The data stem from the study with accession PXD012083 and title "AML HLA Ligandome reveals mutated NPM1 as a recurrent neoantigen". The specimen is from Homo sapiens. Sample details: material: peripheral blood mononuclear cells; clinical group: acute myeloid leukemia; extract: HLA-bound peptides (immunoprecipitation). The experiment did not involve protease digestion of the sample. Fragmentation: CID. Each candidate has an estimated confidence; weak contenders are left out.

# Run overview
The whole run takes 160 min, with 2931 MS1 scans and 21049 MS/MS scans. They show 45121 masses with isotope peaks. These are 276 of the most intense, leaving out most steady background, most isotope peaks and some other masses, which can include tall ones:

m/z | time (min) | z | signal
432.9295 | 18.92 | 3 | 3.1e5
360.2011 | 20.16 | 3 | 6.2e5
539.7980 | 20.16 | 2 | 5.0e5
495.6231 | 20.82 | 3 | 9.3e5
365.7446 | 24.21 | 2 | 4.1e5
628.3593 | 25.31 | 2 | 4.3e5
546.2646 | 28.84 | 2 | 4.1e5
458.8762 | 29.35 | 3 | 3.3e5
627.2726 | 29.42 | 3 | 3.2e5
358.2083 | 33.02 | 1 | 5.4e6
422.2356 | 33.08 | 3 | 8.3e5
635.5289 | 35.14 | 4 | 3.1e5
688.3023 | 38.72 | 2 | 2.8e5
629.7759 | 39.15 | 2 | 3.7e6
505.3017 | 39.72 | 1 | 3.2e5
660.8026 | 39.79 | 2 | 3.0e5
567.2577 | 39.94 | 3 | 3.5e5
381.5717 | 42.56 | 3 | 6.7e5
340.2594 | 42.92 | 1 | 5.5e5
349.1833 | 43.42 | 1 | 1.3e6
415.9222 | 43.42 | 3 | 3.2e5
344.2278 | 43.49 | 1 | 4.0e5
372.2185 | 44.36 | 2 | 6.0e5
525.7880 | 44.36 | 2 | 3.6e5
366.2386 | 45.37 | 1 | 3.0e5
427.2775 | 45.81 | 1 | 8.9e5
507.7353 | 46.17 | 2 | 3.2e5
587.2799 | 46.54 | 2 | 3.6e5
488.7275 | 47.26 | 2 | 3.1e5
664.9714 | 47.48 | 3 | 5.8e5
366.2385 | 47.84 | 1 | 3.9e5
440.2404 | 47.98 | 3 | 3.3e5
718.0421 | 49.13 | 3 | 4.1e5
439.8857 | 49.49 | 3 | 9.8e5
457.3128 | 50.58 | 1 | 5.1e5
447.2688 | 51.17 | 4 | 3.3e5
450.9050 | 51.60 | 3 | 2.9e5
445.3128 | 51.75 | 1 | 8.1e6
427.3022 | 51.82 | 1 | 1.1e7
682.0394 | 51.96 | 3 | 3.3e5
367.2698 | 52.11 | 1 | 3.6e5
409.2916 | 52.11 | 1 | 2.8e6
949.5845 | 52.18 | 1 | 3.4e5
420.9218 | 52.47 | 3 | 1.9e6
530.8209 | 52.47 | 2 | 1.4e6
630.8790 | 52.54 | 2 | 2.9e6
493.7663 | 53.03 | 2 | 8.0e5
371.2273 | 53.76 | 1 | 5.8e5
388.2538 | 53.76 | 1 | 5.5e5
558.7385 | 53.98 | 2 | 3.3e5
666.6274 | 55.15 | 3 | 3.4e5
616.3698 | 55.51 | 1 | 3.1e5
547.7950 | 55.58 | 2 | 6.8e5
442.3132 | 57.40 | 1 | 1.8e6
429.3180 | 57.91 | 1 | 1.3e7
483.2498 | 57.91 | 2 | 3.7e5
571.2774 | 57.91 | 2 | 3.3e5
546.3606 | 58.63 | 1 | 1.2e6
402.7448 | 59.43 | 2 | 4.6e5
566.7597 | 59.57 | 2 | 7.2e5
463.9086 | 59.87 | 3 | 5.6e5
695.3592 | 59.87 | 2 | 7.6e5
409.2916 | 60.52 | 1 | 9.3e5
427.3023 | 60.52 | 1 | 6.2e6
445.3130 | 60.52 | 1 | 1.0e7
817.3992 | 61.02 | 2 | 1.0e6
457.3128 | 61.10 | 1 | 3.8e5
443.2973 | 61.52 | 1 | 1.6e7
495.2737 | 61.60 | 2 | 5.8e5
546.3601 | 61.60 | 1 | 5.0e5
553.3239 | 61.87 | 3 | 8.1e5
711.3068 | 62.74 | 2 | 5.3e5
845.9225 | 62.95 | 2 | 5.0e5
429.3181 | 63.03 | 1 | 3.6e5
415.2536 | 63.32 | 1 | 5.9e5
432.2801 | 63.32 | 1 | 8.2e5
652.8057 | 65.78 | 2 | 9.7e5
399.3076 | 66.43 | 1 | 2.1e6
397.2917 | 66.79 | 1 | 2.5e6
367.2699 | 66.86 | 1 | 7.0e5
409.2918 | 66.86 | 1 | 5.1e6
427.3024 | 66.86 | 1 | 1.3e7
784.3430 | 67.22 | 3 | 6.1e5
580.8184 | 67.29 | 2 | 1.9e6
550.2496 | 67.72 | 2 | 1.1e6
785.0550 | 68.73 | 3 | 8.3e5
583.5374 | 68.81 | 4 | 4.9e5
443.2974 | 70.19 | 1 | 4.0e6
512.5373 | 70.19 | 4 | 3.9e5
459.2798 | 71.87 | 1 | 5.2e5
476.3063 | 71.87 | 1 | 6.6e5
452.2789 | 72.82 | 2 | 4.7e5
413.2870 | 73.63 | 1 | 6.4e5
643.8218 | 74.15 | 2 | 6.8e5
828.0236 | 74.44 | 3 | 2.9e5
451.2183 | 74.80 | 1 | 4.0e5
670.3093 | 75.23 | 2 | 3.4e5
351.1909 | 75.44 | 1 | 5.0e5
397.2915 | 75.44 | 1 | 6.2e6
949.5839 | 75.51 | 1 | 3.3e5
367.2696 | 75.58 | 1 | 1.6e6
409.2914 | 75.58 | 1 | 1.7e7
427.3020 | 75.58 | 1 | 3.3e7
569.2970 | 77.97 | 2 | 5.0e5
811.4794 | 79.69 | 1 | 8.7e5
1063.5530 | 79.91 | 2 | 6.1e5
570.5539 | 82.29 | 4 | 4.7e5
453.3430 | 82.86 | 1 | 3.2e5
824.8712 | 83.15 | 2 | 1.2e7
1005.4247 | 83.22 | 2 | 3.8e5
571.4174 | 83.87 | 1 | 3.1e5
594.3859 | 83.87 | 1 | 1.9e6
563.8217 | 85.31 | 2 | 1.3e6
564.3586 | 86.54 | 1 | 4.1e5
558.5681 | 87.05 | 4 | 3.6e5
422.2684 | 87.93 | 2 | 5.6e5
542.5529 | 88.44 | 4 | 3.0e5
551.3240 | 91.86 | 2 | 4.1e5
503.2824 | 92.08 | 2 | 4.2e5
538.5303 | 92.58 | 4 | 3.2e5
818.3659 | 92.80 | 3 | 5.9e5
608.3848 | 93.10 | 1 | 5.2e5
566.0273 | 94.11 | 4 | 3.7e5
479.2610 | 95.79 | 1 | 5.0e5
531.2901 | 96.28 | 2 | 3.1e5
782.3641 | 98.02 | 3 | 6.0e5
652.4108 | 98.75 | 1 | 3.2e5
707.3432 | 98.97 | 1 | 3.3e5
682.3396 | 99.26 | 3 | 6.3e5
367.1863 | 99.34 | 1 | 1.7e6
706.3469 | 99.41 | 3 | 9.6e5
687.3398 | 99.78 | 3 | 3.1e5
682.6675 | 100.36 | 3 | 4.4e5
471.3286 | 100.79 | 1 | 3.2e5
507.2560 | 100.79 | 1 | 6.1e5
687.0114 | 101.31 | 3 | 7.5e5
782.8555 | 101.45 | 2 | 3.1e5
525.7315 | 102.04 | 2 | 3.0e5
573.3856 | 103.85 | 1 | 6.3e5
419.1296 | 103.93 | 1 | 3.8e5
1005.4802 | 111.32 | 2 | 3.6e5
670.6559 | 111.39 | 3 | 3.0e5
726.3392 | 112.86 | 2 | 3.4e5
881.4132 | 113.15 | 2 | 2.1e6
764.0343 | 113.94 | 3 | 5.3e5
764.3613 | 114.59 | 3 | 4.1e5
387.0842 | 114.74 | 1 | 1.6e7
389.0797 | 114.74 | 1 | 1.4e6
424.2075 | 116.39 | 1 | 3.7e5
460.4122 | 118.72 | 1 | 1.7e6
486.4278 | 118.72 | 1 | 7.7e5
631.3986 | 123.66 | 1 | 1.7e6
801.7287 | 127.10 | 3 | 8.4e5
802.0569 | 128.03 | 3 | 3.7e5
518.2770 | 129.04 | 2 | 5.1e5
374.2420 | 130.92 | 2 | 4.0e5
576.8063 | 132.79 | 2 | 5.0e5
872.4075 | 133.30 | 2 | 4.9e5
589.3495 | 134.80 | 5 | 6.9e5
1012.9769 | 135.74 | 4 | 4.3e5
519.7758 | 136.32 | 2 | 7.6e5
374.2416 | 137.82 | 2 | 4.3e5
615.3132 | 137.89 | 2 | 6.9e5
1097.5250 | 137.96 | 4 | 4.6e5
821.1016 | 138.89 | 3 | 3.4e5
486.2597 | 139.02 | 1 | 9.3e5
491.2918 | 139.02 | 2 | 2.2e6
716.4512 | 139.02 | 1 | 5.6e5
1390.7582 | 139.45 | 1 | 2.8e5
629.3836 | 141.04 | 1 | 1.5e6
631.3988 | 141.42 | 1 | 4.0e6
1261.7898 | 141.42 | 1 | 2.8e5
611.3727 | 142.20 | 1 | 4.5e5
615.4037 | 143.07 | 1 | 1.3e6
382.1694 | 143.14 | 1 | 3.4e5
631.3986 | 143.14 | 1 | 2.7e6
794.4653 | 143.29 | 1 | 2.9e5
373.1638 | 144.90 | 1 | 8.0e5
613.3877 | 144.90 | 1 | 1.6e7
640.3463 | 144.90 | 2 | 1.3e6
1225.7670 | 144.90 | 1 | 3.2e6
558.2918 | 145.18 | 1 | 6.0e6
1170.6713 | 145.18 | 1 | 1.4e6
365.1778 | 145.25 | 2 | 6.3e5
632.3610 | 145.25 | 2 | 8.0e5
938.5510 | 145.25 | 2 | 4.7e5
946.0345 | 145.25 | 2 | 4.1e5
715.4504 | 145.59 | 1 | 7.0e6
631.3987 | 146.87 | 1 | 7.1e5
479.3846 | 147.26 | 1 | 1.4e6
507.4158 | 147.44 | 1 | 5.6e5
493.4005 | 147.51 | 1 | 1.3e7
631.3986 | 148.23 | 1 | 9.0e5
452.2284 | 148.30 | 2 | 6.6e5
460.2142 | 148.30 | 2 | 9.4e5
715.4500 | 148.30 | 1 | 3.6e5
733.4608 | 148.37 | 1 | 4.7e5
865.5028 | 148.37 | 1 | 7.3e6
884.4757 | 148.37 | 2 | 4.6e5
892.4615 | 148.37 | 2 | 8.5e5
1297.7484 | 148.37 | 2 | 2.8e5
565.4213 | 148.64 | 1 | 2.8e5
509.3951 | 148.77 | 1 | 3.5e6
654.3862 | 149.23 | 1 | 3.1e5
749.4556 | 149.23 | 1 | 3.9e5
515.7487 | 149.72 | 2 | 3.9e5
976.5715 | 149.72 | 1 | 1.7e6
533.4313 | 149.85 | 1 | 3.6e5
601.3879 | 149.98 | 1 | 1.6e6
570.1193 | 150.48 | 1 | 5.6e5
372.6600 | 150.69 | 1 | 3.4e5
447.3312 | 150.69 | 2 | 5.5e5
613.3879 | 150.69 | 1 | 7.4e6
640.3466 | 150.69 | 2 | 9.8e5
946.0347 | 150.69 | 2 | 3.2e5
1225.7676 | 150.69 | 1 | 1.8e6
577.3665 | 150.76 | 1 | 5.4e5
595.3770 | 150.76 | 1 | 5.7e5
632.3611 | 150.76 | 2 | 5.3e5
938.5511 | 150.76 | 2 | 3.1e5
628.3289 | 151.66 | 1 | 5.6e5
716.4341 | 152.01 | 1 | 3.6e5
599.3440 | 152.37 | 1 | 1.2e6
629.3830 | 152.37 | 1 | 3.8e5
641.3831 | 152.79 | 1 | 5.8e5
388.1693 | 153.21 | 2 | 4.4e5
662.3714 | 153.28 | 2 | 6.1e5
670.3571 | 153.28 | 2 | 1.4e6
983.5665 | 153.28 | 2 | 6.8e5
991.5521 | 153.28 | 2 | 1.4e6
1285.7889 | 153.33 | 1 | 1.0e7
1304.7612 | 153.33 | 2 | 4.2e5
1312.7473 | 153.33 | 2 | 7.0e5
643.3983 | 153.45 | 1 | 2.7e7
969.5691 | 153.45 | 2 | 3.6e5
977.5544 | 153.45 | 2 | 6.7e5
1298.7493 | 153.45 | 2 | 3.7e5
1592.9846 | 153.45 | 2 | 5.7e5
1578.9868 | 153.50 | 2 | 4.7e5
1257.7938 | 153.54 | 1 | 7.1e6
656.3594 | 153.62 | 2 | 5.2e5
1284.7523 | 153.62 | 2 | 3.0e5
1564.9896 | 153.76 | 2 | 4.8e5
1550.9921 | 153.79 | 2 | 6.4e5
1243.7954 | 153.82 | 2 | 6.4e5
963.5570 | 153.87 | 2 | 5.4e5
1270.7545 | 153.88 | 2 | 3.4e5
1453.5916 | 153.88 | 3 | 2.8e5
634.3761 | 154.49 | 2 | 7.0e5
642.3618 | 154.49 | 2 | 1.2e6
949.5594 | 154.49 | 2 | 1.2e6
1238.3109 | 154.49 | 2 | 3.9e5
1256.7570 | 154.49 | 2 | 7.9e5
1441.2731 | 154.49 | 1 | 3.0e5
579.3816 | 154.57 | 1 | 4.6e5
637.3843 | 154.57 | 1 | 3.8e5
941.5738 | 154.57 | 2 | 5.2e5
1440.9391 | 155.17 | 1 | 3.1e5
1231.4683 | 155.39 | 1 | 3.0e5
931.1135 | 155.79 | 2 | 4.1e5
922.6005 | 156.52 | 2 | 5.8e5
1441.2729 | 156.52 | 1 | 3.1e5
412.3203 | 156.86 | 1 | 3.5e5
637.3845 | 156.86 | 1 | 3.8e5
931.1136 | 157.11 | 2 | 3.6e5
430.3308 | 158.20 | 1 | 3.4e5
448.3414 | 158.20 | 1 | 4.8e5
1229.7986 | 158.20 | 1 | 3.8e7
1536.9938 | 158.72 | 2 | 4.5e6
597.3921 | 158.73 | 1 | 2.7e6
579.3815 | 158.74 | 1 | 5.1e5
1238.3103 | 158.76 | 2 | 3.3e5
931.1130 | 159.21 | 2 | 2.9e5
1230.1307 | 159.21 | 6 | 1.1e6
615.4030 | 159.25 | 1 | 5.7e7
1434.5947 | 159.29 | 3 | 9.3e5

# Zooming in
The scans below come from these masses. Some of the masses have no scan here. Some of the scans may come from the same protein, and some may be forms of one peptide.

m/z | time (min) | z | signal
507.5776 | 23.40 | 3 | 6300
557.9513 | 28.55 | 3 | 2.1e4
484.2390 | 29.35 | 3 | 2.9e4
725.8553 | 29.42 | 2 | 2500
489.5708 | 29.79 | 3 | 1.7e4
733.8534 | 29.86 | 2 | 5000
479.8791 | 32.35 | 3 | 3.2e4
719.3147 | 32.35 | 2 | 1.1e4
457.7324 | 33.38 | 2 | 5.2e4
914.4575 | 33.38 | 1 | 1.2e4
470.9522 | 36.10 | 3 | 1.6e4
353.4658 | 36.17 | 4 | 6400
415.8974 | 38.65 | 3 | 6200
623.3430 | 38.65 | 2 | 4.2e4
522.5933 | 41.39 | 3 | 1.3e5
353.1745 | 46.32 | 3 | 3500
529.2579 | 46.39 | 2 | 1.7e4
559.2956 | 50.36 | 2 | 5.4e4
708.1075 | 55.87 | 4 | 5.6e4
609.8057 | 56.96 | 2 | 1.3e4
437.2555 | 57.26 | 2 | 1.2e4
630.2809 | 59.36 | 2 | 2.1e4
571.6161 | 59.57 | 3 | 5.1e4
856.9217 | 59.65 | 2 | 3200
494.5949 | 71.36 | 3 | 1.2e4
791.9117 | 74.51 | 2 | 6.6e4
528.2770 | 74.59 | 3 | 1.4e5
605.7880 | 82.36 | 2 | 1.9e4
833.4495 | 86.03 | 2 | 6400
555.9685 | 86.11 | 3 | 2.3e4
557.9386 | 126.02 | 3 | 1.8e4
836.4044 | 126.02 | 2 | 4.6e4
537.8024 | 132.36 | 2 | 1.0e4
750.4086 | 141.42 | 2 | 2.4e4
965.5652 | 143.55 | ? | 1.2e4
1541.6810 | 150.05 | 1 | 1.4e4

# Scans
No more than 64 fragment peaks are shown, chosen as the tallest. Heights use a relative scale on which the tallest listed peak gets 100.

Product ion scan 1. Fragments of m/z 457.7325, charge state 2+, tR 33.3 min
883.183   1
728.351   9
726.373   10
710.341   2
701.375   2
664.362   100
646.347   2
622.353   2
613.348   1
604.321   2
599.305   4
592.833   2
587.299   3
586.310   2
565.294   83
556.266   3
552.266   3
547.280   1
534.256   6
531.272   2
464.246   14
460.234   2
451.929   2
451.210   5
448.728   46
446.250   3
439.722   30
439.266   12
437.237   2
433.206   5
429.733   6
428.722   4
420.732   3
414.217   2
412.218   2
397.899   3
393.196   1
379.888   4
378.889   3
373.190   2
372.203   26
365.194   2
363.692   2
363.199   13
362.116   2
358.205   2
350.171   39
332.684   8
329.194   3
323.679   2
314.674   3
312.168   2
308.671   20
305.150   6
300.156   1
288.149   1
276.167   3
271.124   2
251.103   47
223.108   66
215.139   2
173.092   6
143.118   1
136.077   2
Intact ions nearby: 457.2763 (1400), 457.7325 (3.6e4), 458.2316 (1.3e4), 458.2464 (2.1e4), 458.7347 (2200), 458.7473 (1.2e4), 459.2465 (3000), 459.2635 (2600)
Top hit: SYVTTSTR
Estimated probability: 0.99
Alternative assignments: none
Peak assignments: 136.077 -> immonium Y | 223.108 -> a2+ | 251.103 -> b2+ | 276.167 -> y2+ | 323.679 -> y6-H2O++ | 332.684 -> y6++ | 350.171 -> b3+ | 363.199 -> y3+ | 414.217 -> y7++ | 433.206 -> b4-H2O+ | 448.728 -> precursor-H2O++ | 464.246 -> y4+ | 534.256 -> b5-H2O+ | 547.280 -> y5-H2O+ | 552.266 -> b5+ | 565.294 -> y5+ | 646.347 -> y6-H2O+ | 664.362 -> y6+

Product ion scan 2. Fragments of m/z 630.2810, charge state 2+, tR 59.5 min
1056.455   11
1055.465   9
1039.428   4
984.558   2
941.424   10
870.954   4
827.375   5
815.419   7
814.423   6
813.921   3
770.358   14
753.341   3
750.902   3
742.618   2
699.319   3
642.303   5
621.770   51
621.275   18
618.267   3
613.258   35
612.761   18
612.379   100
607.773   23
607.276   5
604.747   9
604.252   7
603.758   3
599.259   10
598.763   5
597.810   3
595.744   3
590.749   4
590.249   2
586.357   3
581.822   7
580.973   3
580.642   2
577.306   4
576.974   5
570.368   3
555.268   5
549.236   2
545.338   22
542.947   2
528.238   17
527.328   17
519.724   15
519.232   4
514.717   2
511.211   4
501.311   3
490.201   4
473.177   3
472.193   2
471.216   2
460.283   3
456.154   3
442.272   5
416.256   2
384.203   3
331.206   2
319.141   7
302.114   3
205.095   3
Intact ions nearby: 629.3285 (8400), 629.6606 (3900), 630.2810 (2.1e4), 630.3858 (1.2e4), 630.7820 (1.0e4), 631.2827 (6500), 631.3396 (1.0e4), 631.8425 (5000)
Top hit: FVHGNSGAGNNW
Estimated probability: 0.99
Alternative assignments: none
Peak assignments: 205.095 -> y1+ | 302.114 -> y2-NH3+ | 319.141 -> y2+ | 384.203 -> b3+ | 471.216 -> b10++ | 472.193 -> y4-H2O+ | 473.177 -> y4-NH3+ | 490.201 -> y4+ | 519.232 -> b11-H2O++ | 519.724 -> b11-NH3++ | 528.238 -> b11++ | 555.268 -> b5+ | 618.267 -> y6+ | 621.275 -> precursor-H2O++ | 621.770 -> precursor-NH3++ | 642.303 -> b6+ | 699.319 -> b7+ | 753.341 -> b8-NH3+ | 770.358 -> b8+ | 827.375 -> b9+ | 941.424 -> b10+ | 1055.465 -> b11+

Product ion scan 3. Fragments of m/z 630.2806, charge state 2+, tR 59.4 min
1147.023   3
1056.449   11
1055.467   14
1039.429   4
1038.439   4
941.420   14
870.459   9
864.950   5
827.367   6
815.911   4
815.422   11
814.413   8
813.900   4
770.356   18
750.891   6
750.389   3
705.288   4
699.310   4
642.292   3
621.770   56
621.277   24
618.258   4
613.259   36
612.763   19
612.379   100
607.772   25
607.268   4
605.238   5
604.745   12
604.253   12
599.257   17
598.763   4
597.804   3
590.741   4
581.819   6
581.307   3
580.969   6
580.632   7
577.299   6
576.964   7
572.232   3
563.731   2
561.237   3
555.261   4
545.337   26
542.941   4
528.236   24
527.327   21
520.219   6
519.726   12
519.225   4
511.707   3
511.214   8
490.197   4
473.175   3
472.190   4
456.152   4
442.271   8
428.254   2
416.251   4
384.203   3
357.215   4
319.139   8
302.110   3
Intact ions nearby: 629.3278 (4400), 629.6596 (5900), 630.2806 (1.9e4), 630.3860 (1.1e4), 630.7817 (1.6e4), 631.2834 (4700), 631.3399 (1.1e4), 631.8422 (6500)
Same precursor as scan 2 and at about the same time. The peaks in common include that scan's b8+, b9+, b10+, b11+, b11++, y2+, y4+ and y6+.
Top hit: FVHGNSGAGNNW
Estimated probability: 0.99
Alternative assignments: none
Peak assignments: 302.110 -> y2-NH3+ | 319.139 -> y2+ | 384.203 -> b3+ | 472.190 -> y4-H2O+ | 473.175 -> y4-NH3+ | 490.197 -> y4+ | 519.225 -> b11-H2O++ | 519.726 -> b11-NH3++ | 528.236 -> b11++ | 555.261 -> b5+ | 561.237 -> y5+ | 618.258 -> y6+ | 621.277 -> precursor-H2O++ | 621.770 -> precursor-NH3++ | 642.292 -> b6+ | 699.310 -> b7+ | 705.288 -> y7+ | 770.356 -> b8+ | 827.367 -> b9+ | 941.420 -> b10+ | 1038.439 -> b11-NH3+ | 1055.467 -> b11+

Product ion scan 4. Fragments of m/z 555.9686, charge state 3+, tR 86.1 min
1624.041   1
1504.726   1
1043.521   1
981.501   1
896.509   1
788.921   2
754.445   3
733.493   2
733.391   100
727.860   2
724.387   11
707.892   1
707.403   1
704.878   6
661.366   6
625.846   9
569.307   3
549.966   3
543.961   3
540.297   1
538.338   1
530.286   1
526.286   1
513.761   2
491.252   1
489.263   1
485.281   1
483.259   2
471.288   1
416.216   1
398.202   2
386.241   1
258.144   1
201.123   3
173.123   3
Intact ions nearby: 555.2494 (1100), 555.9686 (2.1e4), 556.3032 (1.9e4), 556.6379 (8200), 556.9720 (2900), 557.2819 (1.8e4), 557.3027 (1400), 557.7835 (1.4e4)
Top hit: SLGSALRPSTSRSLYA
Estimated probability: 0.99
Alternative assignments: none
Peak assignments: 201.123 -> b2+ | 258.144 -> b3+ | 398.202 -> b5-H2O+ | 416.216 -> b5+ | 489.263 -> y14+++ | 491.252 -> y9++ | 549.966 -> precursor-H2O+++ | 569.307 -> y10++ | 625.846 -> y11++ | 661.366 -> y12++ | 704.878 -> y13++ | 707.403 -> b14++ | 724.387 -> y14-H2O++ | 733.391 -> y14++ | 788.921 -> b15++ | 981.501 -> y9+

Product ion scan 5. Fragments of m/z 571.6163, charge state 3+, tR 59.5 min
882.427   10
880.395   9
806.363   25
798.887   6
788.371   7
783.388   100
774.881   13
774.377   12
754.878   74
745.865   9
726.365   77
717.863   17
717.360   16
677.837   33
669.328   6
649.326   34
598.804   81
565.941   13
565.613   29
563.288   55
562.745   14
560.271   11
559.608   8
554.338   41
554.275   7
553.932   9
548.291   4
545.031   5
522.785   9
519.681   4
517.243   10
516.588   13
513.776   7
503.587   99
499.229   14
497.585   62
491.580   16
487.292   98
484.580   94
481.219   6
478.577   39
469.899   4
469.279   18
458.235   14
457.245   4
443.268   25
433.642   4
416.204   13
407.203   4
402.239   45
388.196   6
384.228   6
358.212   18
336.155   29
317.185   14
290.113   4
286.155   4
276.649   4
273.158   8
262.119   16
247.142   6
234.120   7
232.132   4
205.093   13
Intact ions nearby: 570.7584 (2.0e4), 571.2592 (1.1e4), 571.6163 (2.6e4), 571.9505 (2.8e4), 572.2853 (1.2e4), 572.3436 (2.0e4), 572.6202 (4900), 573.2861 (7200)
Top hit: FGGPGTASRPSSSRSYV
Estimated probability: 0.99
Alternative assignments: none
Peak assignments: 234.120 -> a3+ | 262.119 -> b3+ | 407.203 -> b9-H2O++ | 416.204 -> b9++ | 484.580 -> y14+++ | 499.229 -> b6-H2O+ | 503.587 -> y15+++ | 517.243 -> b6+ | 554.275 -> y10-H2O++ | 563.288 -> y10++ | 565.613 -> precursor-H2O+++ | 565.941 -> precursor-NH3+++ | 598.804 -> y11++ | 649.326 -> y12++ | 669.328 -> y13-NH3++ | 677.837 -> y13++ | 717.360 -> y14-H2O++ | 717.863 -> y14-NH3++ | 726.365 -> y14++ | 745.865 -> y15-H2O++ | 754.878 -> y15++ | 774.377 -> y16-H2O++ | 774.881 -> y16-NH3++ | 783.388 -> y16++ | 882.427 -> y8+

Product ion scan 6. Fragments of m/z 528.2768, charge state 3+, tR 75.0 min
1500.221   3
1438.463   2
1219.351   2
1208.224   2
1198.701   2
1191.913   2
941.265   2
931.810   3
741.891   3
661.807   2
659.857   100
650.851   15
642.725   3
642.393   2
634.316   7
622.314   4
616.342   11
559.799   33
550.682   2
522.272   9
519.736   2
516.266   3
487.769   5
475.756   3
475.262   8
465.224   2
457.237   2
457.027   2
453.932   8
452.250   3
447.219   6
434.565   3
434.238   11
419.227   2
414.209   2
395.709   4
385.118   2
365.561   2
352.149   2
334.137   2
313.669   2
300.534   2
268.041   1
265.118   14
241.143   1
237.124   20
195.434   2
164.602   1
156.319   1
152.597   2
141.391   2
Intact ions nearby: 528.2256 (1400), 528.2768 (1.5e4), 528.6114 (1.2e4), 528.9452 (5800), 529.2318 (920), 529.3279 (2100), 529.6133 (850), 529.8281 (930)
Top hit: TYSLGSALRPSTSRS
Estimated probability: 0.99
Alternative assignments: none
Peak assignments: 237.124 -> a2+ | 265.118 -> b2+ | 334.137 -> b3-H2O+ | 352.149 -> b3+ | 395.709 -> y7++ | 447.219 -> b4-H2O+ | 452.250 -> y8++ | 475.262 -> b9++ | 487.769 -> y9++ | 522.272 -> precursor-H2O+++ | 559.799 -> y11++ | 616.342 -> y12++ | 634.316 -> y6+ | 650.851 -> y13-H2O++ | 659.857 -> y13++

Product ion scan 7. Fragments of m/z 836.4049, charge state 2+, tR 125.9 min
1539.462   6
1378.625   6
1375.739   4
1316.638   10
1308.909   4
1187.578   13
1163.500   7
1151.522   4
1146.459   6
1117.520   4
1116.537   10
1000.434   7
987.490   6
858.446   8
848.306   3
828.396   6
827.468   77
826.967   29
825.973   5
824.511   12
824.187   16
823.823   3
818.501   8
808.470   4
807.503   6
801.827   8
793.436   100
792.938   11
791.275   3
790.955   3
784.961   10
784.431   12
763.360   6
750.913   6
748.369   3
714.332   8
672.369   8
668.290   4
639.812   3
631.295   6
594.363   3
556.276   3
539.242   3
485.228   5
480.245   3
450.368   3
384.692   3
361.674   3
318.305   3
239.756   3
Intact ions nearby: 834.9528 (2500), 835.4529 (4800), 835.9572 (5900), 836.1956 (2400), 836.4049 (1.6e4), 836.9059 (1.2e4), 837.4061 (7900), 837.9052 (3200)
Top hit: NLQEAEEWYKSKF
Estimated probability: 0.99
Alternative assignments: none
Peak assignments: 485.228 -> b4+ | 539.242 -> b5-NH3+ | 556.276 -> b5+ | 668.290 -> b6-NH3+ | 672.369 -> y5+ | 714.332 -> y11-NH3++ | 858.446 -> y6+ | 987.490 -> y7+ | 1000.434 -> b8+ | 1116.537 -> y8+ | 1146.459 -> b9-NH3+ | 1163.500 -> b9+ | 1187.578 -> y9+ | 1378.625 -> b11+

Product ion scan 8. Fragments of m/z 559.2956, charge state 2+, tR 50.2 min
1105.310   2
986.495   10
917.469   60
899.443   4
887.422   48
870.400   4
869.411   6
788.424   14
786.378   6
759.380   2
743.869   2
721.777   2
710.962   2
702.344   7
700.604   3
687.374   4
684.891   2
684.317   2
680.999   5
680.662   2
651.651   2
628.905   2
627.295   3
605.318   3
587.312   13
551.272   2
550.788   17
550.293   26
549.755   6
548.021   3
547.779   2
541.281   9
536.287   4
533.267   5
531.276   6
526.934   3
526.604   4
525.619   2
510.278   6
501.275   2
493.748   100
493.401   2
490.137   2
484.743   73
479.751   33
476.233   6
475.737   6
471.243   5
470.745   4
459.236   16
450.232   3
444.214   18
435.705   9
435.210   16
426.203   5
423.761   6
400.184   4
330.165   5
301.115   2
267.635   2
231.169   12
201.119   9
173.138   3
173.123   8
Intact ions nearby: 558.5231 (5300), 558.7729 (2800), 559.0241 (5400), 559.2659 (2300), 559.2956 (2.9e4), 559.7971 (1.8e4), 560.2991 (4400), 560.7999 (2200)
Top hit: TVETRDGQVI
Estimated probability: 0.99
Alternative assignments: none
Peak assignments: 201.119 -> b2+ | 231.169 -> y2+ | 301.115 -> internal-DGQ | 330.165 -> b3+ | 400.184 -> internal-DGQV | 435.210 -> b8-H2O++ | 435.705 -> b8-NH3++ | 444.214 -> b8++ | 450.232 -> y8-H2O++ | 459.236 -> y8++ | 484.743 -> b9-H2O++ | 493.748 -> b9++ | 531.276 -> y5+ | 550.293 -> precursor-H2O++ | 550.788 -> precursor-NH3++ | 587.312 -> b5+ | 687.374 -> y6+ | 702.344 -> b6+ | 788.424 -> y7+ | 869.411 -> b8-H2O+ | 870.400 -> b8-NH3+ | 887.422 -> b8+ | 899.443 -> y8-H2O+ | 917.469 -> y8+ | 986.495 -> b9+

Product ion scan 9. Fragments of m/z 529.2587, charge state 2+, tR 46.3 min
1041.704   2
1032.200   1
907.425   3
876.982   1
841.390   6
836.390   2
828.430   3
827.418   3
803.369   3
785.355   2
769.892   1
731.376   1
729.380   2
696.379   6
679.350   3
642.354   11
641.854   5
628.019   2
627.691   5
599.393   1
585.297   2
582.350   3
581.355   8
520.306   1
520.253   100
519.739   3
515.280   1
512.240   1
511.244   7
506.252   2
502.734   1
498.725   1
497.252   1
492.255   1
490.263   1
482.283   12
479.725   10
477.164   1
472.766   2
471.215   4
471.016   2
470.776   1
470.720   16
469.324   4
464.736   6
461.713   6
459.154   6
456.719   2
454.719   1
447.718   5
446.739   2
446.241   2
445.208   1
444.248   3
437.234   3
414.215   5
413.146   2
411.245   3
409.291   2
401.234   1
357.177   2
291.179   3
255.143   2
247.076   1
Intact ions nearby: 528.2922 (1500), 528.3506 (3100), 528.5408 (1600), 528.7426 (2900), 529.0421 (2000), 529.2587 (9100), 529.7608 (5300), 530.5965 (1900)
Top hit: ETMDVARHV
Estimated probability: 0.99
Alternative assignments: none
Peak assignments: 247.076 -> internal-MD | 255.143 -> y2+ | 291.179 -> y5++ | 411.245 -> y3+ | 414.215 -> y7++ | 459.154 -> b4-H2O+ | 461.713 -> b8-H2O++ | 464.736 -> y8++ | 470.720 -> b8++ | 477.164 -> b4+ | 482.283 -> y4+ | 520.253 -> precursor-H2O++ | 581.355 -> y5+ | 679.350 -> y6-NH3+ | 696.379 -> y6+ | 785.355 -> b7-H2O+ | 803.369 -> b7+ | 827.418 -> y7+

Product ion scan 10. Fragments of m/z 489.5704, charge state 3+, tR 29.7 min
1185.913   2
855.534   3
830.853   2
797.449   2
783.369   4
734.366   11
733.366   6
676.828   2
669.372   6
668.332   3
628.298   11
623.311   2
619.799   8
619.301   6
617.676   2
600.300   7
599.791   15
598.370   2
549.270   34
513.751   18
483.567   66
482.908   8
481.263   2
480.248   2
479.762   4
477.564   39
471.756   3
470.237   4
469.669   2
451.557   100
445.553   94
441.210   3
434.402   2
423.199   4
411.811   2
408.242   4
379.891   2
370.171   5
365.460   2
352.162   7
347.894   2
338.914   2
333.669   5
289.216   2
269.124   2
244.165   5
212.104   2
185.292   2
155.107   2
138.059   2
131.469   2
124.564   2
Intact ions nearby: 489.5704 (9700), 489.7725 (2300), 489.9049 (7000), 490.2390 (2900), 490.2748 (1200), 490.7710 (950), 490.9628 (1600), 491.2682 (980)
Top hit: GGPGTASRPSSSRSY
Estimated probability: 0.99
Alternative assignments: none
Peak assignments: 212.104 -> b3+ | 269.124 -> b4+ | 333.669 -> b8-H2O++ | 352.162 -> b5-H2O+ | 370.171 -> b5+ | 423.199 -> b6-H2O+ | 441.210 -> b6+ | 451.557 -> y13+++ | 470.237 -> y8++ | 483.567 -> precursor-H2O+++ | 513.751 -> y9++ | 549.270 -> y10++ | 599.791 -> b13++ | 619.301 -> y12-H2O++ | 619.799 -> y12-NH3++ | 628.298 -> y12++ | 676.828 -> y13++ | 783.369 -> y7+

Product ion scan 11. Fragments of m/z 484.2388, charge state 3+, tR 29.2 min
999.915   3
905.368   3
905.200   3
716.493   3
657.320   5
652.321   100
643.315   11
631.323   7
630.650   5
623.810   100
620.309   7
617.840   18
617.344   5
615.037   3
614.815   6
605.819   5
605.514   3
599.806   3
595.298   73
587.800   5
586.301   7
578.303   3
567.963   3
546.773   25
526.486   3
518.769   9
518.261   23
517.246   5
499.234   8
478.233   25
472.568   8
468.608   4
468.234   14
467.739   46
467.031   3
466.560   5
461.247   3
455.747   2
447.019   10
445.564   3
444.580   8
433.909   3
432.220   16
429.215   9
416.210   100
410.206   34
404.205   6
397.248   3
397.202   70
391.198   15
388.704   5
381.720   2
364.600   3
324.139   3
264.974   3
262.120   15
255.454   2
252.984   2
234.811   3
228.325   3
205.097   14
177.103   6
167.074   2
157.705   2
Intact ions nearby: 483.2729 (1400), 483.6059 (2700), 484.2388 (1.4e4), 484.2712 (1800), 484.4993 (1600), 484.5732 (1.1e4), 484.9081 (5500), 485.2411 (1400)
Compared with scan 5, this peptide measures about 262.13 Da lighter. Shared peaks include that scan's b3+, b6+ and b9++. Shifted by that mass, divided by the ion's charge: scan 5's y10++ to 432.220 (y8++ here), y11++ to 467.739 (y9++ here), y12++ to 518.261 (y10++ here), y13++ to 546.773 (y11++ here), y14++ to 595.298 (y12++ here).
Top hit: FGGPGTASRPSSSRS
Estimated probability: 0.99
Alternative assignments: none
Peak assignments: 177.103 -> a2+ | 205.097 -> b2+ | 262.120 -> b3+ | 388.704 -> y7++ | 397.202 -> y12+++ | 416.210 -> b9++ | 432.220 -> y8++ | 467.739 -> y9++ | 478.233 -> precursor-H2O+++ | 499.234 -> b6-H2O+ | 517.246 -> b6+ | 518.261 -> y10++ | 546.773 -> y11++ | 586.301 -> y12-H2O++ | 595.298 -> y12++ | 623.810 -> y13++ | 643.315 -> y14-H2O++ | 652.321 -> y14++

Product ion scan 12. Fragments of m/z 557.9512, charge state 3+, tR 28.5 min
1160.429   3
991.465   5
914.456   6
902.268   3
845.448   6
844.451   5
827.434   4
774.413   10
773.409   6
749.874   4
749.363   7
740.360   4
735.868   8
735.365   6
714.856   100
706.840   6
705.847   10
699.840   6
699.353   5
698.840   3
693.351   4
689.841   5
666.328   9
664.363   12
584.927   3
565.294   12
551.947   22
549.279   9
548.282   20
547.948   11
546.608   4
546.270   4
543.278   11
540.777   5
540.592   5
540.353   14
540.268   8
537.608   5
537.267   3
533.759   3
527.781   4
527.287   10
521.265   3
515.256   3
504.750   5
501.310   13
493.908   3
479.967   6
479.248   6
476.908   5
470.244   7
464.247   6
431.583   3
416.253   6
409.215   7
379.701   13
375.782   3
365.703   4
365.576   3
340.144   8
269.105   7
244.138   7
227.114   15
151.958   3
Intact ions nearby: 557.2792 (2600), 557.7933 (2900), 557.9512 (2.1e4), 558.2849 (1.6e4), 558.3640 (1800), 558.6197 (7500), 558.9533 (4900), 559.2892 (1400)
Against scan 1, this peptide measures about 757.38 Da heavier. Shared peaks include scan 1's y4+, y5+ and y6+.
Top hit: SRPSSSRSYVTTSTR
Estimated probability: 0.99
Alternative assignments: none
Peak assignments: 227.114 -> b2-NH3+ | 244.138 -> b2+ | 379.701 -> b7++ | 464.247 -> y4+ | 476.908 -> y13+++ | 504.750 -> b9++ | 515.256 -> b5+ | 551.947 -> precursor-H2O+++ | 565.294 -> y5+ | 664.363 -> y6+ | 666.328 -> y12++ | 689.841 -> b13-H2O++ | 698.840 -> b13++ | 705.847 -> y13-H2O++ | 714.856 -> y13++ | 740.360 -> b14-H2O++ | 749.363 -> b14++ | 827.434 -> y7+ | 914.456 -> y8+ | 991.465 -> b9-NH3+

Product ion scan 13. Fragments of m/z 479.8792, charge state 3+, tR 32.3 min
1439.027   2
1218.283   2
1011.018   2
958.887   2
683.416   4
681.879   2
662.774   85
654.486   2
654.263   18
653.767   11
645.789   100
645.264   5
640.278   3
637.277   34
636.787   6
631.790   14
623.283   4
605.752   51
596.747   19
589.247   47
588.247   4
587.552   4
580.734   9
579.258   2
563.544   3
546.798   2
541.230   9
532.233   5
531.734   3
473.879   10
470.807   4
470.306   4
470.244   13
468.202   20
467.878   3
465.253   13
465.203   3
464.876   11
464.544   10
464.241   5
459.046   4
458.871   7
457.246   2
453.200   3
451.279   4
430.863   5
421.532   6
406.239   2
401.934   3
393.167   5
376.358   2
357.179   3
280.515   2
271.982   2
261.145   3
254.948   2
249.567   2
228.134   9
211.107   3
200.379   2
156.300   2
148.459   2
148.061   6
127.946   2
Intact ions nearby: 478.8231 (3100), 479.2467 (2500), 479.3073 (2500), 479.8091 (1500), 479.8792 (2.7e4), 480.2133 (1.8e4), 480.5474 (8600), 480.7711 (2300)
Top hit: INETSQHHDDLE
Estimated probability: 0.99
Alternative assignments: none
Peak assignments: 148.061 -> y1+ | 211.107 -> b2-NH3+ | 228.134 -> b2+ | 261.145 -> y2+ | 357.179 -> b3+ | 473.879 -> precursor-H2O+++ | 531.734 -> b9++ | 541.230 -> y9++ | 580.734 -> b10-NH3++ | 589.247 -> b10++ | 596.747 -> y10-H2O++ | 605.752 -> y10++ | 636.787 -> b11-H2O++ | 637.277 -> b11-NH3++ | 645.789 -> b11++ | 653.767 -> y11-H2O++ | 654.263 -> y11-NH3++ | 662.774 -> y11++

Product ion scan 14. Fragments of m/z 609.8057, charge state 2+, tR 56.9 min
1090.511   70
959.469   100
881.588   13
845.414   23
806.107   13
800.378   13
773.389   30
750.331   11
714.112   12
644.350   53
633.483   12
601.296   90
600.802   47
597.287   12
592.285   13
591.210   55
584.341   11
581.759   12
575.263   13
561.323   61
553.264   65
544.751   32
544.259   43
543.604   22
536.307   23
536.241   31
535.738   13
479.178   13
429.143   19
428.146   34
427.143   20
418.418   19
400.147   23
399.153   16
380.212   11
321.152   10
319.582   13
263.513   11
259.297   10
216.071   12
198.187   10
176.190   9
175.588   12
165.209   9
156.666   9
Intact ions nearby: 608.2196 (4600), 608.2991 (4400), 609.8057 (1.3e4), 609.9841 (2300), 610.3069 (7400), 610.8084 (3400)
Top hit: KMWENRQNL
Estimated probability: 0.99
Alternative assignments: none
Peak assignments: 544.259 -> b8++ | 575.263 -> b4+ | 600.802 -> precursor-H2O++ | 601.296 -> precursor-NH3++ | 644.350 -> y5+ | 773.389 -> y6+ | 845.414 -> b6+ | 959.469 -> y7+ | 1090.511 -> y8+

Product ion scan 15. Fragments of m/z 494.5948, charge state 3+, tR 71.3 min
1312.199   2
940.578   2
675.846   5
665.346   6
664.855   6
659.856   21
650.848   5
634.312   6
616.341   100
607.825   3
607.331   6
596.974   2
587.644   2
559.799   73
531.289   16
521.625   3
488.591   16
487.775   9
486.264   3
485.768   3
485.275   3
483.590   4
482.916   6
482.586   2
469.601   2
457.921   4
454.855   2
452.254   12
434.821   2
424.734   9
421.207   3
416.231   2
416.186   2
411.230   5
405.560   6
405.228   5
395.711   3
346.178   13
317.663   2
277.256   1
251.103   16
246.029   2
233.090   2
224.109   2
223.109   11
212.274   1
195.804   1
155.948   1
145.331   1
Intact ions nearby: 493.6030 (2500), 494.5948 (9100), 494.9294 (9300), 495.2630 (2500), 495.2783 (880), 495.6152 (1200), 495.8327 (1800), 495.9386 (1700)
Relative to scan 6, the neutral mass is about 101.05 Da lighter. The peaks in common include scan 6's y6+, y7++, y8++, y9++, y11++, y12++ and y13++. Moved by the same mass, divided by the ion's charge: that scan's b3+ to 251.103 (b2+ here), b9++ to 424.734 (b8++ here).
Top hit: YSLGSALRPSTSRS
Estimated probability: 0.99
Alternative assignments: none
Peak assignments: 223.109 -> a2+ | 233.090 -> b2-H2O+ | 251.103 -> b2+ | 317.663 -> y6++ | 346.178 -> b3-H2O+ | 395.711 -> y7++ | 411.230 -> y12+++ | 421.207 -> b4+ | 424.734 -> b8++ | 452.254 -> y8++ | 487.775 -> y9++ | 488.591 -> precursor-H2O+++ | 531.289 -> y10++ | 559.799 -> y11++ | 607.331 -> y12-H2O++ | 607.825 -> y12-NH3++ | 616.341 -> y12++ | 634.312 -> y6+ | 650.848 -> y13-H2O++ | 659.856 -> y13++

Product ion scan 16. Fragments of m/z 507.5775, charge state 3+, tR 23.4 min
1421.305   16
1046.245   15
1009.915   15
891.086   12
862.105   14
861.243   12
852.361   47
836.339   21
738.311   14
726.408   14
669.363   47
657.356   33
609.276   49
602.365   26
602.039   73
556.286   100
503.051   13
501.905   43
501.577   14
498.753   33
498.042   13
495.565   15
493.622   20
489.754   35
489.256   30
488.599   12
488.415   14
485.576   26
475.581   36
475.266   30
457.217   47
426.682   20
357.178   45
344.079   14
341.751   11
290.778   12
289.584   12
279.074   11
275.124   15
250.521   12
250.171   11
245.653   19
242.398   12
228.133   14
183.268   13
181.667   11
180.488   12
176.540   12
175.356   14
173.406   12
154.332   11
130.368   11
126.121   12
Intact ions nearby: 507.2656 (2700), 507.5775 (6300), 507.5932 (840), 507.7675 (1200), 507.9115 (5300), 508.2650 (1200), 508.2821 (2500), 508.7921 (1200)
Top hit: RDGQVINETSQHH
Estimated probability: 0.90
Alternative assignments: none
Peak assignments: 275.124 -> y2-H2O+ | 357.178 -> internal-INE | 426.682 -> y7++ | 457.217 -> b4+ | 501.577 -> precursor-H2O+++ | 501.905 -> precursor-NH3+++ | 556.286 -> b5+ | 609.276 -> y5+ | 669.363 -> b6+ | 738.311 -> y6+ | 852.361 -> y7+

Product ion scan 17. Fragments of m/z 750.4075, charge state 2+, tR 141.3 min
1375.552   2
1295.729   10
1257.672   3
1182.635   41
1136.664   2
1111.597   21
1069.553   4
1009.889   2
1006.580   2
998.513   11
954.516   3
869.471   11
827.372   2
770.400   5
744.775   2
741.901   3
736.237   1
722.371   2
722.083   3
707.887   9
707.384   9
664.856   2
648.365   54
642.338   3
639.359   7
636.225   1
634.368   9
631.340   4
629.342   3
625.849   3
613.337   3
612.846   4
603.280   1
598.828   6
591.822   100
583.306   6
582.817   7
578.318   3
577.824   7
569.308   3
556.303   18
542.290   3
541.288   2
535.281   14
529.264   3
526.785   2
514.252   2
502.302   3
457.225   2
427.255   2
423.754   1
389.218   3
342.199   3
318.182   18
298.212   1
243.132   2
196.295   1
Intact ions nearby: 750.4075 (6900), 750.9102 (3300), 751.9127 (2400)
Top hit: IEVDGKQVELALW
Estimated probability: 0.99
Alternative assignments: none
Peak assignments: 243.132 -> b2+ | 298.212 -> internal-LAL | 318.182 -> y2+ | 342.199 -> b3+ | 389.218 -> y3+ | 427.255 -> internal-ELAL | 457.225 -> b4+ | 502.302 -> y4+ | 514.252 -> b5+ | 556.303 -> b10++ | 582.817 -> b11-H2O++ | 583.306 -> b11-NH3++ | 591.822 -> b11++ | 613.337 -> y5-H2O+ | 629.342 -> y11++ | 631.340 -> y5+ | 639.359 -> b12-H2O++ | 642.338 -> b6+ | 648.365 -> b12++ | 741.901 -> precursor-NH3++ | 770.400 -> b7+ | 869.471 -> b8+ | 998.513 -> b9+ | 1111.597 -> b10+ | 1182.635 -> b11+ | 1257.672 -> y11+ | 1295.729 -> b12+

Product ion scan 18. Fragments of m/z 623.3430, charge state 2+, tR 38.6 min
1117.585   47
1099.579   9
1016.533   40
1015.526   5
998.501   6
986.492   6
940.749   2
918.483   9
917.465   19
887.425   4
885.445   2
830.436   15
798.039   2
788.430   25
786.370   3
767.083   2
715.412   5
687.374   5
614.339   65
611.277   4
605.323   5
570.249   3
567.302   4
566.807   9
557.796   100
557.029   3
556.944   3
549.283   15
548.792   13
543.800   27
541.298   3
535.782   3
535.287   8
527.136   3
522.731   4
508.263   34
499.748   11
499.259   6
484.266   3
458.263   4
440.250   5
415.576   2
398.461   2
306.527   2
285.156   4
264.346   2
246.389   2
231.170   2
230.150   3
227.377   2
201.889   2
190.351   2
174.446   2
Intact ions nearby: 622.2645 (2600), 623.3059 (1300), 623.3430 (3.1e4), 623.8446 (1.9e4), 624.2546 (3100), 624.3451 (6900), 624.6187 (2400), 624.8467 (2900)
Relative to scan 8, the neutral mass is about 128.09 Da heavier. Shared peaks include that scan's y2+, y6+, y7+ and y8+. Moved by the same mass, divided by the ion's charge: that scan's b3+ to 458.263 (b4+ here), b5+ to 715.412 (b6+ here), b6+ to 830.436 (b7+ here), b8+ to 1015.526 (b9+ here), b8++ to 508.263 (b9++ here).
Top hit: KTVETRDGQVI
Estimated probability: 0.99
Alternative assignments: none
Peak assignments: 230.150 -> b2+ | 231.170 -> y2+ | 285.156 -> internal-GQV | 440.250 -> b4-H2O+ | 458.263 -> b4+ | 499.259 -> b9-H2O++ | 499.748 -> b9-NH3++ | 508.263 -> b9++ | 541.298 -> b5-H2O+ | 548.792 -> b10-H2O++ | 549.283 -> b10-NH3++ | 557.796 -> b10++ | 614.339 -> precursor-H2O++ | 687.374 -> y6+ | 715.412 -> b6+ | 788.430 -> y7+ | 830.436 -> b7+ | 917.465 -> y8+ | 998.501 -> b9-NH3+ | 1015.526 -> b9+ | 1016.533 -> y9+ | 1099.579 -> y10-H2O+ | 1117.585 -> y10+

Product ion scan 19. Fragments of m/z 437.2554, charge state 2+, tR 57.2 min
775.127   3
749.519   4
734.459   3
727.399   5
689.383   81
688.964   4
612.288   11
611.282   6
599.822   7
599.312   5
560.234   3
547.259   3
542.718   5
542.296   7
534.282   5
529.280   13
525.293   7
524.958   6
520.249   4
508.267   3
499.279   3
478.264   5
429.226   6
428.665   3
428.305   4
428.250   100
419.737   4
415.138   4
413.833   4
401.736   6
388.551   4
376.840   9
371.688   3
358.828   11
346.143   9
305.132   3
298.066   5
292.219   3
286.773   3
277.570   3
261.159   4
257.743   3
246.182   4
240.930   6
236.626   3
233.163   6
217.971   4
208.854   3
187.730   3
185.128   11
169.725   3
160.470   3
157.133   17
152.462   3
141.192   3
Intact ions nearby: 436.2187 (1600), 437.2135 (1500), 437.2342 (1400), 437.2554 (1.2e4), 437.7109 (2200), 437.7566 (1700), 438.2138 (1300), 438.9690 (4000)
Top hit: no peptide assigned

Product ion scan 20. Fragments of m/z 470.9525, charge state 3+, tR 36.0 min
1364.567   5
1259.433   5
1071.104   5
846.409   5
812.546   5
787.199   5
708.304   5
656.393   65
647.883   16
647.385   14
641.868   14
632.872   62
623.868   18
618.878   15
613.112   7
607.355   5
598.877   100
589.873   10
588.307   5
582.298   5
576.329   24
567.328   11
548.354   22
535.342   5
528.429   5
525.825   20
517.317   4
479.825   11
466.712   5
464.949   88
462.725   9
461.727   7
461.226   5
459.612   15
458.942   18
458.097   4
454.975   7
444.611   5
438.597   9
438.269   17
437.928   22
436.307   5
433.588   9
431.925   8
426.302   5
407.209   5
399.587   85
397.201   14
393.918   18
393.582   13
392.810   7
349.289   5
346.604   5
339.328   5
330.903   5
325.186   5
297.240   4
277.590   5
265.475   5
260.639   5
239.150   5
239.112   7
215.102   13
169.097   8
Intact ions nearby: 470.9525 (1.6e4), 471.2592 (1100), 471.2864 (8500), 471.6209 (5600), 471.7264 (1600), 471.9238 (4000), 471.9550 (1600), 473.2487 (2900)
Top hit: VDTHSKRTLLIK
Estimated probability: 0.99
Alternative assignments: none
Peak assignments: 215.102 -> b2+ | 239.112 -> internal-TH | 399.587 -> y10+++ | 436.307 -> y7++ | 437.928 -> y11+++ | 464.949 -> precursor-H2O+++ | 479.825 -> y8++ | 548.354 -> y9++ | 567.328 -> b10-H2O++ | 576.329 -> b10++ | 589.873 -> y10-H2O++ | 598.877 -> y10++ | 623.868 -> b11-H2O++ | 632.872 -> b11++ | 647.385 -> y11-H2O++ | 647.883 -> y11-NH3++ | 656.393 -> y11++

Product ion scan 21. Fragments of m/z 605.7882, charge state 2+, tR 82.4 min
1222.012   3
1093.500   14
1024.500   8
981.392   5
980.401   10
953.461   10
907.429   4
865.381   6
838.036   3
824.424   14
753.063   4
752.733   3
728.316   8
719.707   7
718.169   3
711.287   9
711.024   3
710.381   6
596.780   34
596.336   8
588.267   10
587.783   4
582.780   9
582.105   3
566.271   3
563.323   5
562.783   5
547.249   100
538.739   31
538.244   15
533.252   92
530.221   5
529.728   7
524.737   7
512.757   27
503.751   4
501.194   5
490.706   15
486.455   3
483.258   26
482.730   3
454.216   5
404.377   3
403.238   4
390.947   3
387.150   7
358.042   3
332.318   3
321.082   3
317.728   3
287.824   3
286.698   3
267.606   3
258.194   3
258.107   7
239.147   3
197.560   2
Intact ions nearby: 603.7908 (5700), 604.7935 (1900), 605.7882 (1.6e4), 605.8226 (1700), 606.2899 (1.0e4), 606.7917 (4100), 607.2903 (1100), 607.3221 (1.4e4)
Top hit: GEAENNIHDLV
Estimated probability: 0.99
Alternative assignments: none
Peak assignments: 258.107 -> b3+ | 387.150 -> b4+ | 483.258 -> y4+ | 490.706 -> b9++ | 501.194 -> b5+ | 503.751 -> y9-H2O++ | 512.757 -> y9++ | 538.244 -> b10-H2O++ | 538.739 -> b10-NH3++ | 547.249 -> b10++ | 596.336 -> y5+ | 596.780 -> precursor-H2O++ | 710.381 -> y6+ | 711.287 -> b7-NH3+ | 728.316 -> b7+ | 824.424 -> y7+ | 865.381 -> b8+ | 953.461 -> y8+ | 980.401 -> b9+ | 1024.500 -> y9+ | 1093.500 -> b10+

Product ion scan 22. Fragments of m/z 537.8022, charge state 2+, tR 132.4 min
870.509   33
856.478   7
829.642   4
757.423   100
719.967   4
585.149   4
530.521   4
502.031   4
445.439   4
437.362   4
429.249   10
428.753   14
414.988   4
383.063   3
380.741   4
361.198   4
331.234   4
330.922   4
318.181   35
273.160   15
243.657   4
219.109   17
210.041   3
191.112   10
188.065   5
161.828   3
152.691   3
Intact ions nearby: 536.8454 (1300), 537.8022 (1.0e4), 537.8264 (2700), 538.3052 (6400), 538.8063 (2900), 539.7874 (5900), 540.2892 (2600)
Top hit: FAVPDKVLW
Estimated probability: 0.99
Alternative assignments: none
Peak assignments: 219.109 -> b2+ | 318.181 -> b3+ | 428.753 -> y7++ | 757.423 -> b7+ | 856.478 -> y7+ | 870.509 -> b8+

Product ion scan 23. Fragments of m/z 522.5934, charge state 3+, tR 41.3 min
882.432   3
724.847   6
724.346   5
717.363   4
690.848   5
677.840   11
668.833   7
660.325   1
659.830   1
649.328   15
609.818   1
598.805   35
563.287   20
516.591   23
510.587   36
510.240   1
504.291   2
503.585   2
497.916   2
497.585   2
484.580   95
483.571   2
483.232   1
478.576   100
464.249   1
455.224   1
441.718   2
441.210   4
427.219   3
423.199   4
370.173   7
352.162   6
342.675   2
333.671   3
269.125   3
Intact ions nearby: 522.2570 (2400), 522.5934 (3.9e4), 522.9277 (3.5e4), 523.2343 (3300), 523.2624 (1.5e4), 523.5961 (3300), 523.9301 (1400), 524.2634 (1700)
Compared with scan 10, this peptide measures about 99.07 Da heavier. The peaks in common include scan 10's b4+, b5+ and b6+. Shifted by that mass, divided by the ion's charge: scan 10's y7+ to 882.432 (y8+ here), y9++ to 563.287 (y10++ here), y10++ to 598.805 (y11++ here), y12++ to 677.840 (y13++ here), y13+++ to 484.580 (y14+++ here).
Top hit: GGPGTASRPSSSRSYV
Estimated probability: 0.90
Alternative assignments: none
Peak assignments: 269.125 -> b4+ | 333.671 -> b8-H2O++ | 342.675 -> b8++ | 352.162 -> b5-H2O+ | 370.173 -> b5+ | 423.199 -> b6-H2O+ | 441.210 -> b6+ | 441.718 -> y8++ | 484.580 -> y14+++ | 503.585 -> y15+++ | 516.591 -> precursor-H2O+++ | 563.287 -> y10++ | 598.805 -> y11++ | 649.328 -> y12++ | 668.833 -> y13-H2O++ | 677.840 -> y13++ | 717.363 -> y14-H2O++ | 724.847 -> b15++ | 882.432 -> y8+

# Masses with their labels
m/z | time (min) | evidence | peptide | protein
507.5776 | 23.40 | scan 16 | RDGQVINETSQHH | VIM
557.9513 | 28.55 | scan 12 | SRPSSSRSYVTTSTR | VIM
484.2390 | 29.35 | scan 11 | FGGPGTASRPSSSRS | VIM
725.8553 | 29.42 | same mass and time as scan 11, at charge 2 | FGGPGTASRPSSSRS | VIM
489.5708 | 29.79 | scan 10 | GGPGTASRPSSSRSY | VIM
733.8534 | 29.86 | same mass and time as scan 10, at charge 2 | GGPGTASRPSSSRSY | VIM
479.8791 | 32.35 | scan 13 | INETSQHHDDLE | VIM
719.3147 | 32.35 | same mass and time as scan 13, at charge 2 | INETSQHHDDLE | VIM
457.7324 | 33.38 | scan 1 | SYVTTSTR | VIM
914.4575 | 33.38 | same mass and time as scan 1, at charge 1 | SYVTTSTR | VIM
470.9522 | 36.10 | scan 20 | VDTHSKRTLLIK | VIM
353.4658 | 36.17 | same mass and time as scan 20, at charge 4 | VDTHSKRTLLIK | VIM
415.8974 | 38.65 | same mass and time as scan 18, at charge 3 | KTVETRDGQVI | VIM
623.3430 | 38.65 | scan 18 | KTVETRDGQVI | VIM
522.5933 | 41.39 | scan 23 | GGPGTASRPSSSRSYV | VIM
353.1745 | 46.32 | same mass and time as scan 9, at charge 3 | ETMDVARHV | STAT5A
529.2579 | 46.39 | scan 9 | ETMDVARHV | STAT5A
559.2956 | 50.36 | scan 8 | TVETRDGQVI | VIM
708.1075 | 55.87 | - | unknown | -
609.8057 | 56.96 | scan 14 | KMWENRQNL | SPTBN1
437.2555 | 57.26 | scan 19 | unknown | -
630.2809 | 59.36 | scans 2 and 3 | FVHGNSGAGNNW | TUBB1
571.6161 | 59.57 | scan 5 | FGGPGTASRPSSSRSYV | VIM
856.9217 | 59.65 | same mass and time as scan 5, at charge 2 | FGGPGTASRPSSSRSYV | VIM
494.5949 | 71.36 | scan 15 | YSLGSALRPSTSRS | VIM
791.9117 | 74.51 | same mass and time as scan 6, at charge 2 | TYSLGSALRPSTSRS | VIM
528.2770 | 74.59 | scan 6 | TYSLGSALRPSTSRS | VIM
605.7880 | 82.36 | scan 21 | GEAENNIHDLV | TUBB1
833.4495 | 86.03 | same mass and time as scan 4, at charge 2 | SLGSALRPSTSRSLYA | VIM
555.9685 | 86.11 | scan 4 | SLGSALRPSTSRSLYA | VIM
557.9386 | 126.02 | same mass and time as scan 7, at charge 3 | NLQEAEEWYKSKF | VIM
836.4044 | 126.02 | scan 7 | NLQEAEEWYKSKF | VIM
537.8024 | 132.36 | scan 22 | FAVPDKVLW | STAT5A (or a close relative)
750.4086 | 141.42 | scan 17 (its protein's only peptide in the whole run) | IEVDGKQVELALW | RHOA (or a close relative) (rests on one peptide)
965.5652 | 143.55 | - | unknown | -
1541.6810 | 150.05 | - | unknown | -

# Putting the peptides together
- Scans 1, 4, 5, 6, 7, 8, 10, 11, 12, 13, 15, 16, 18, 20 and 23: 15 peptides of Vimentin (VIM, P08670). These scans cover residues 15-54, 283-295 and 434-466 of its 466 residues.
- Scans 2, 3 and 21: 2 peptides of Tubulin beta-1 chain (TUBB1, Q9H4B7). These scans cover residues 90-101 and 409-419 of its 451 residues.
- Scans 9 and 22: 2 peptides of Signal transducer and activator of transcription 5A (STAT5A, P42229). These scans cover residues 496-504 and 756-764 of its 794 residues. 1 of the peptides could also come from a close relative.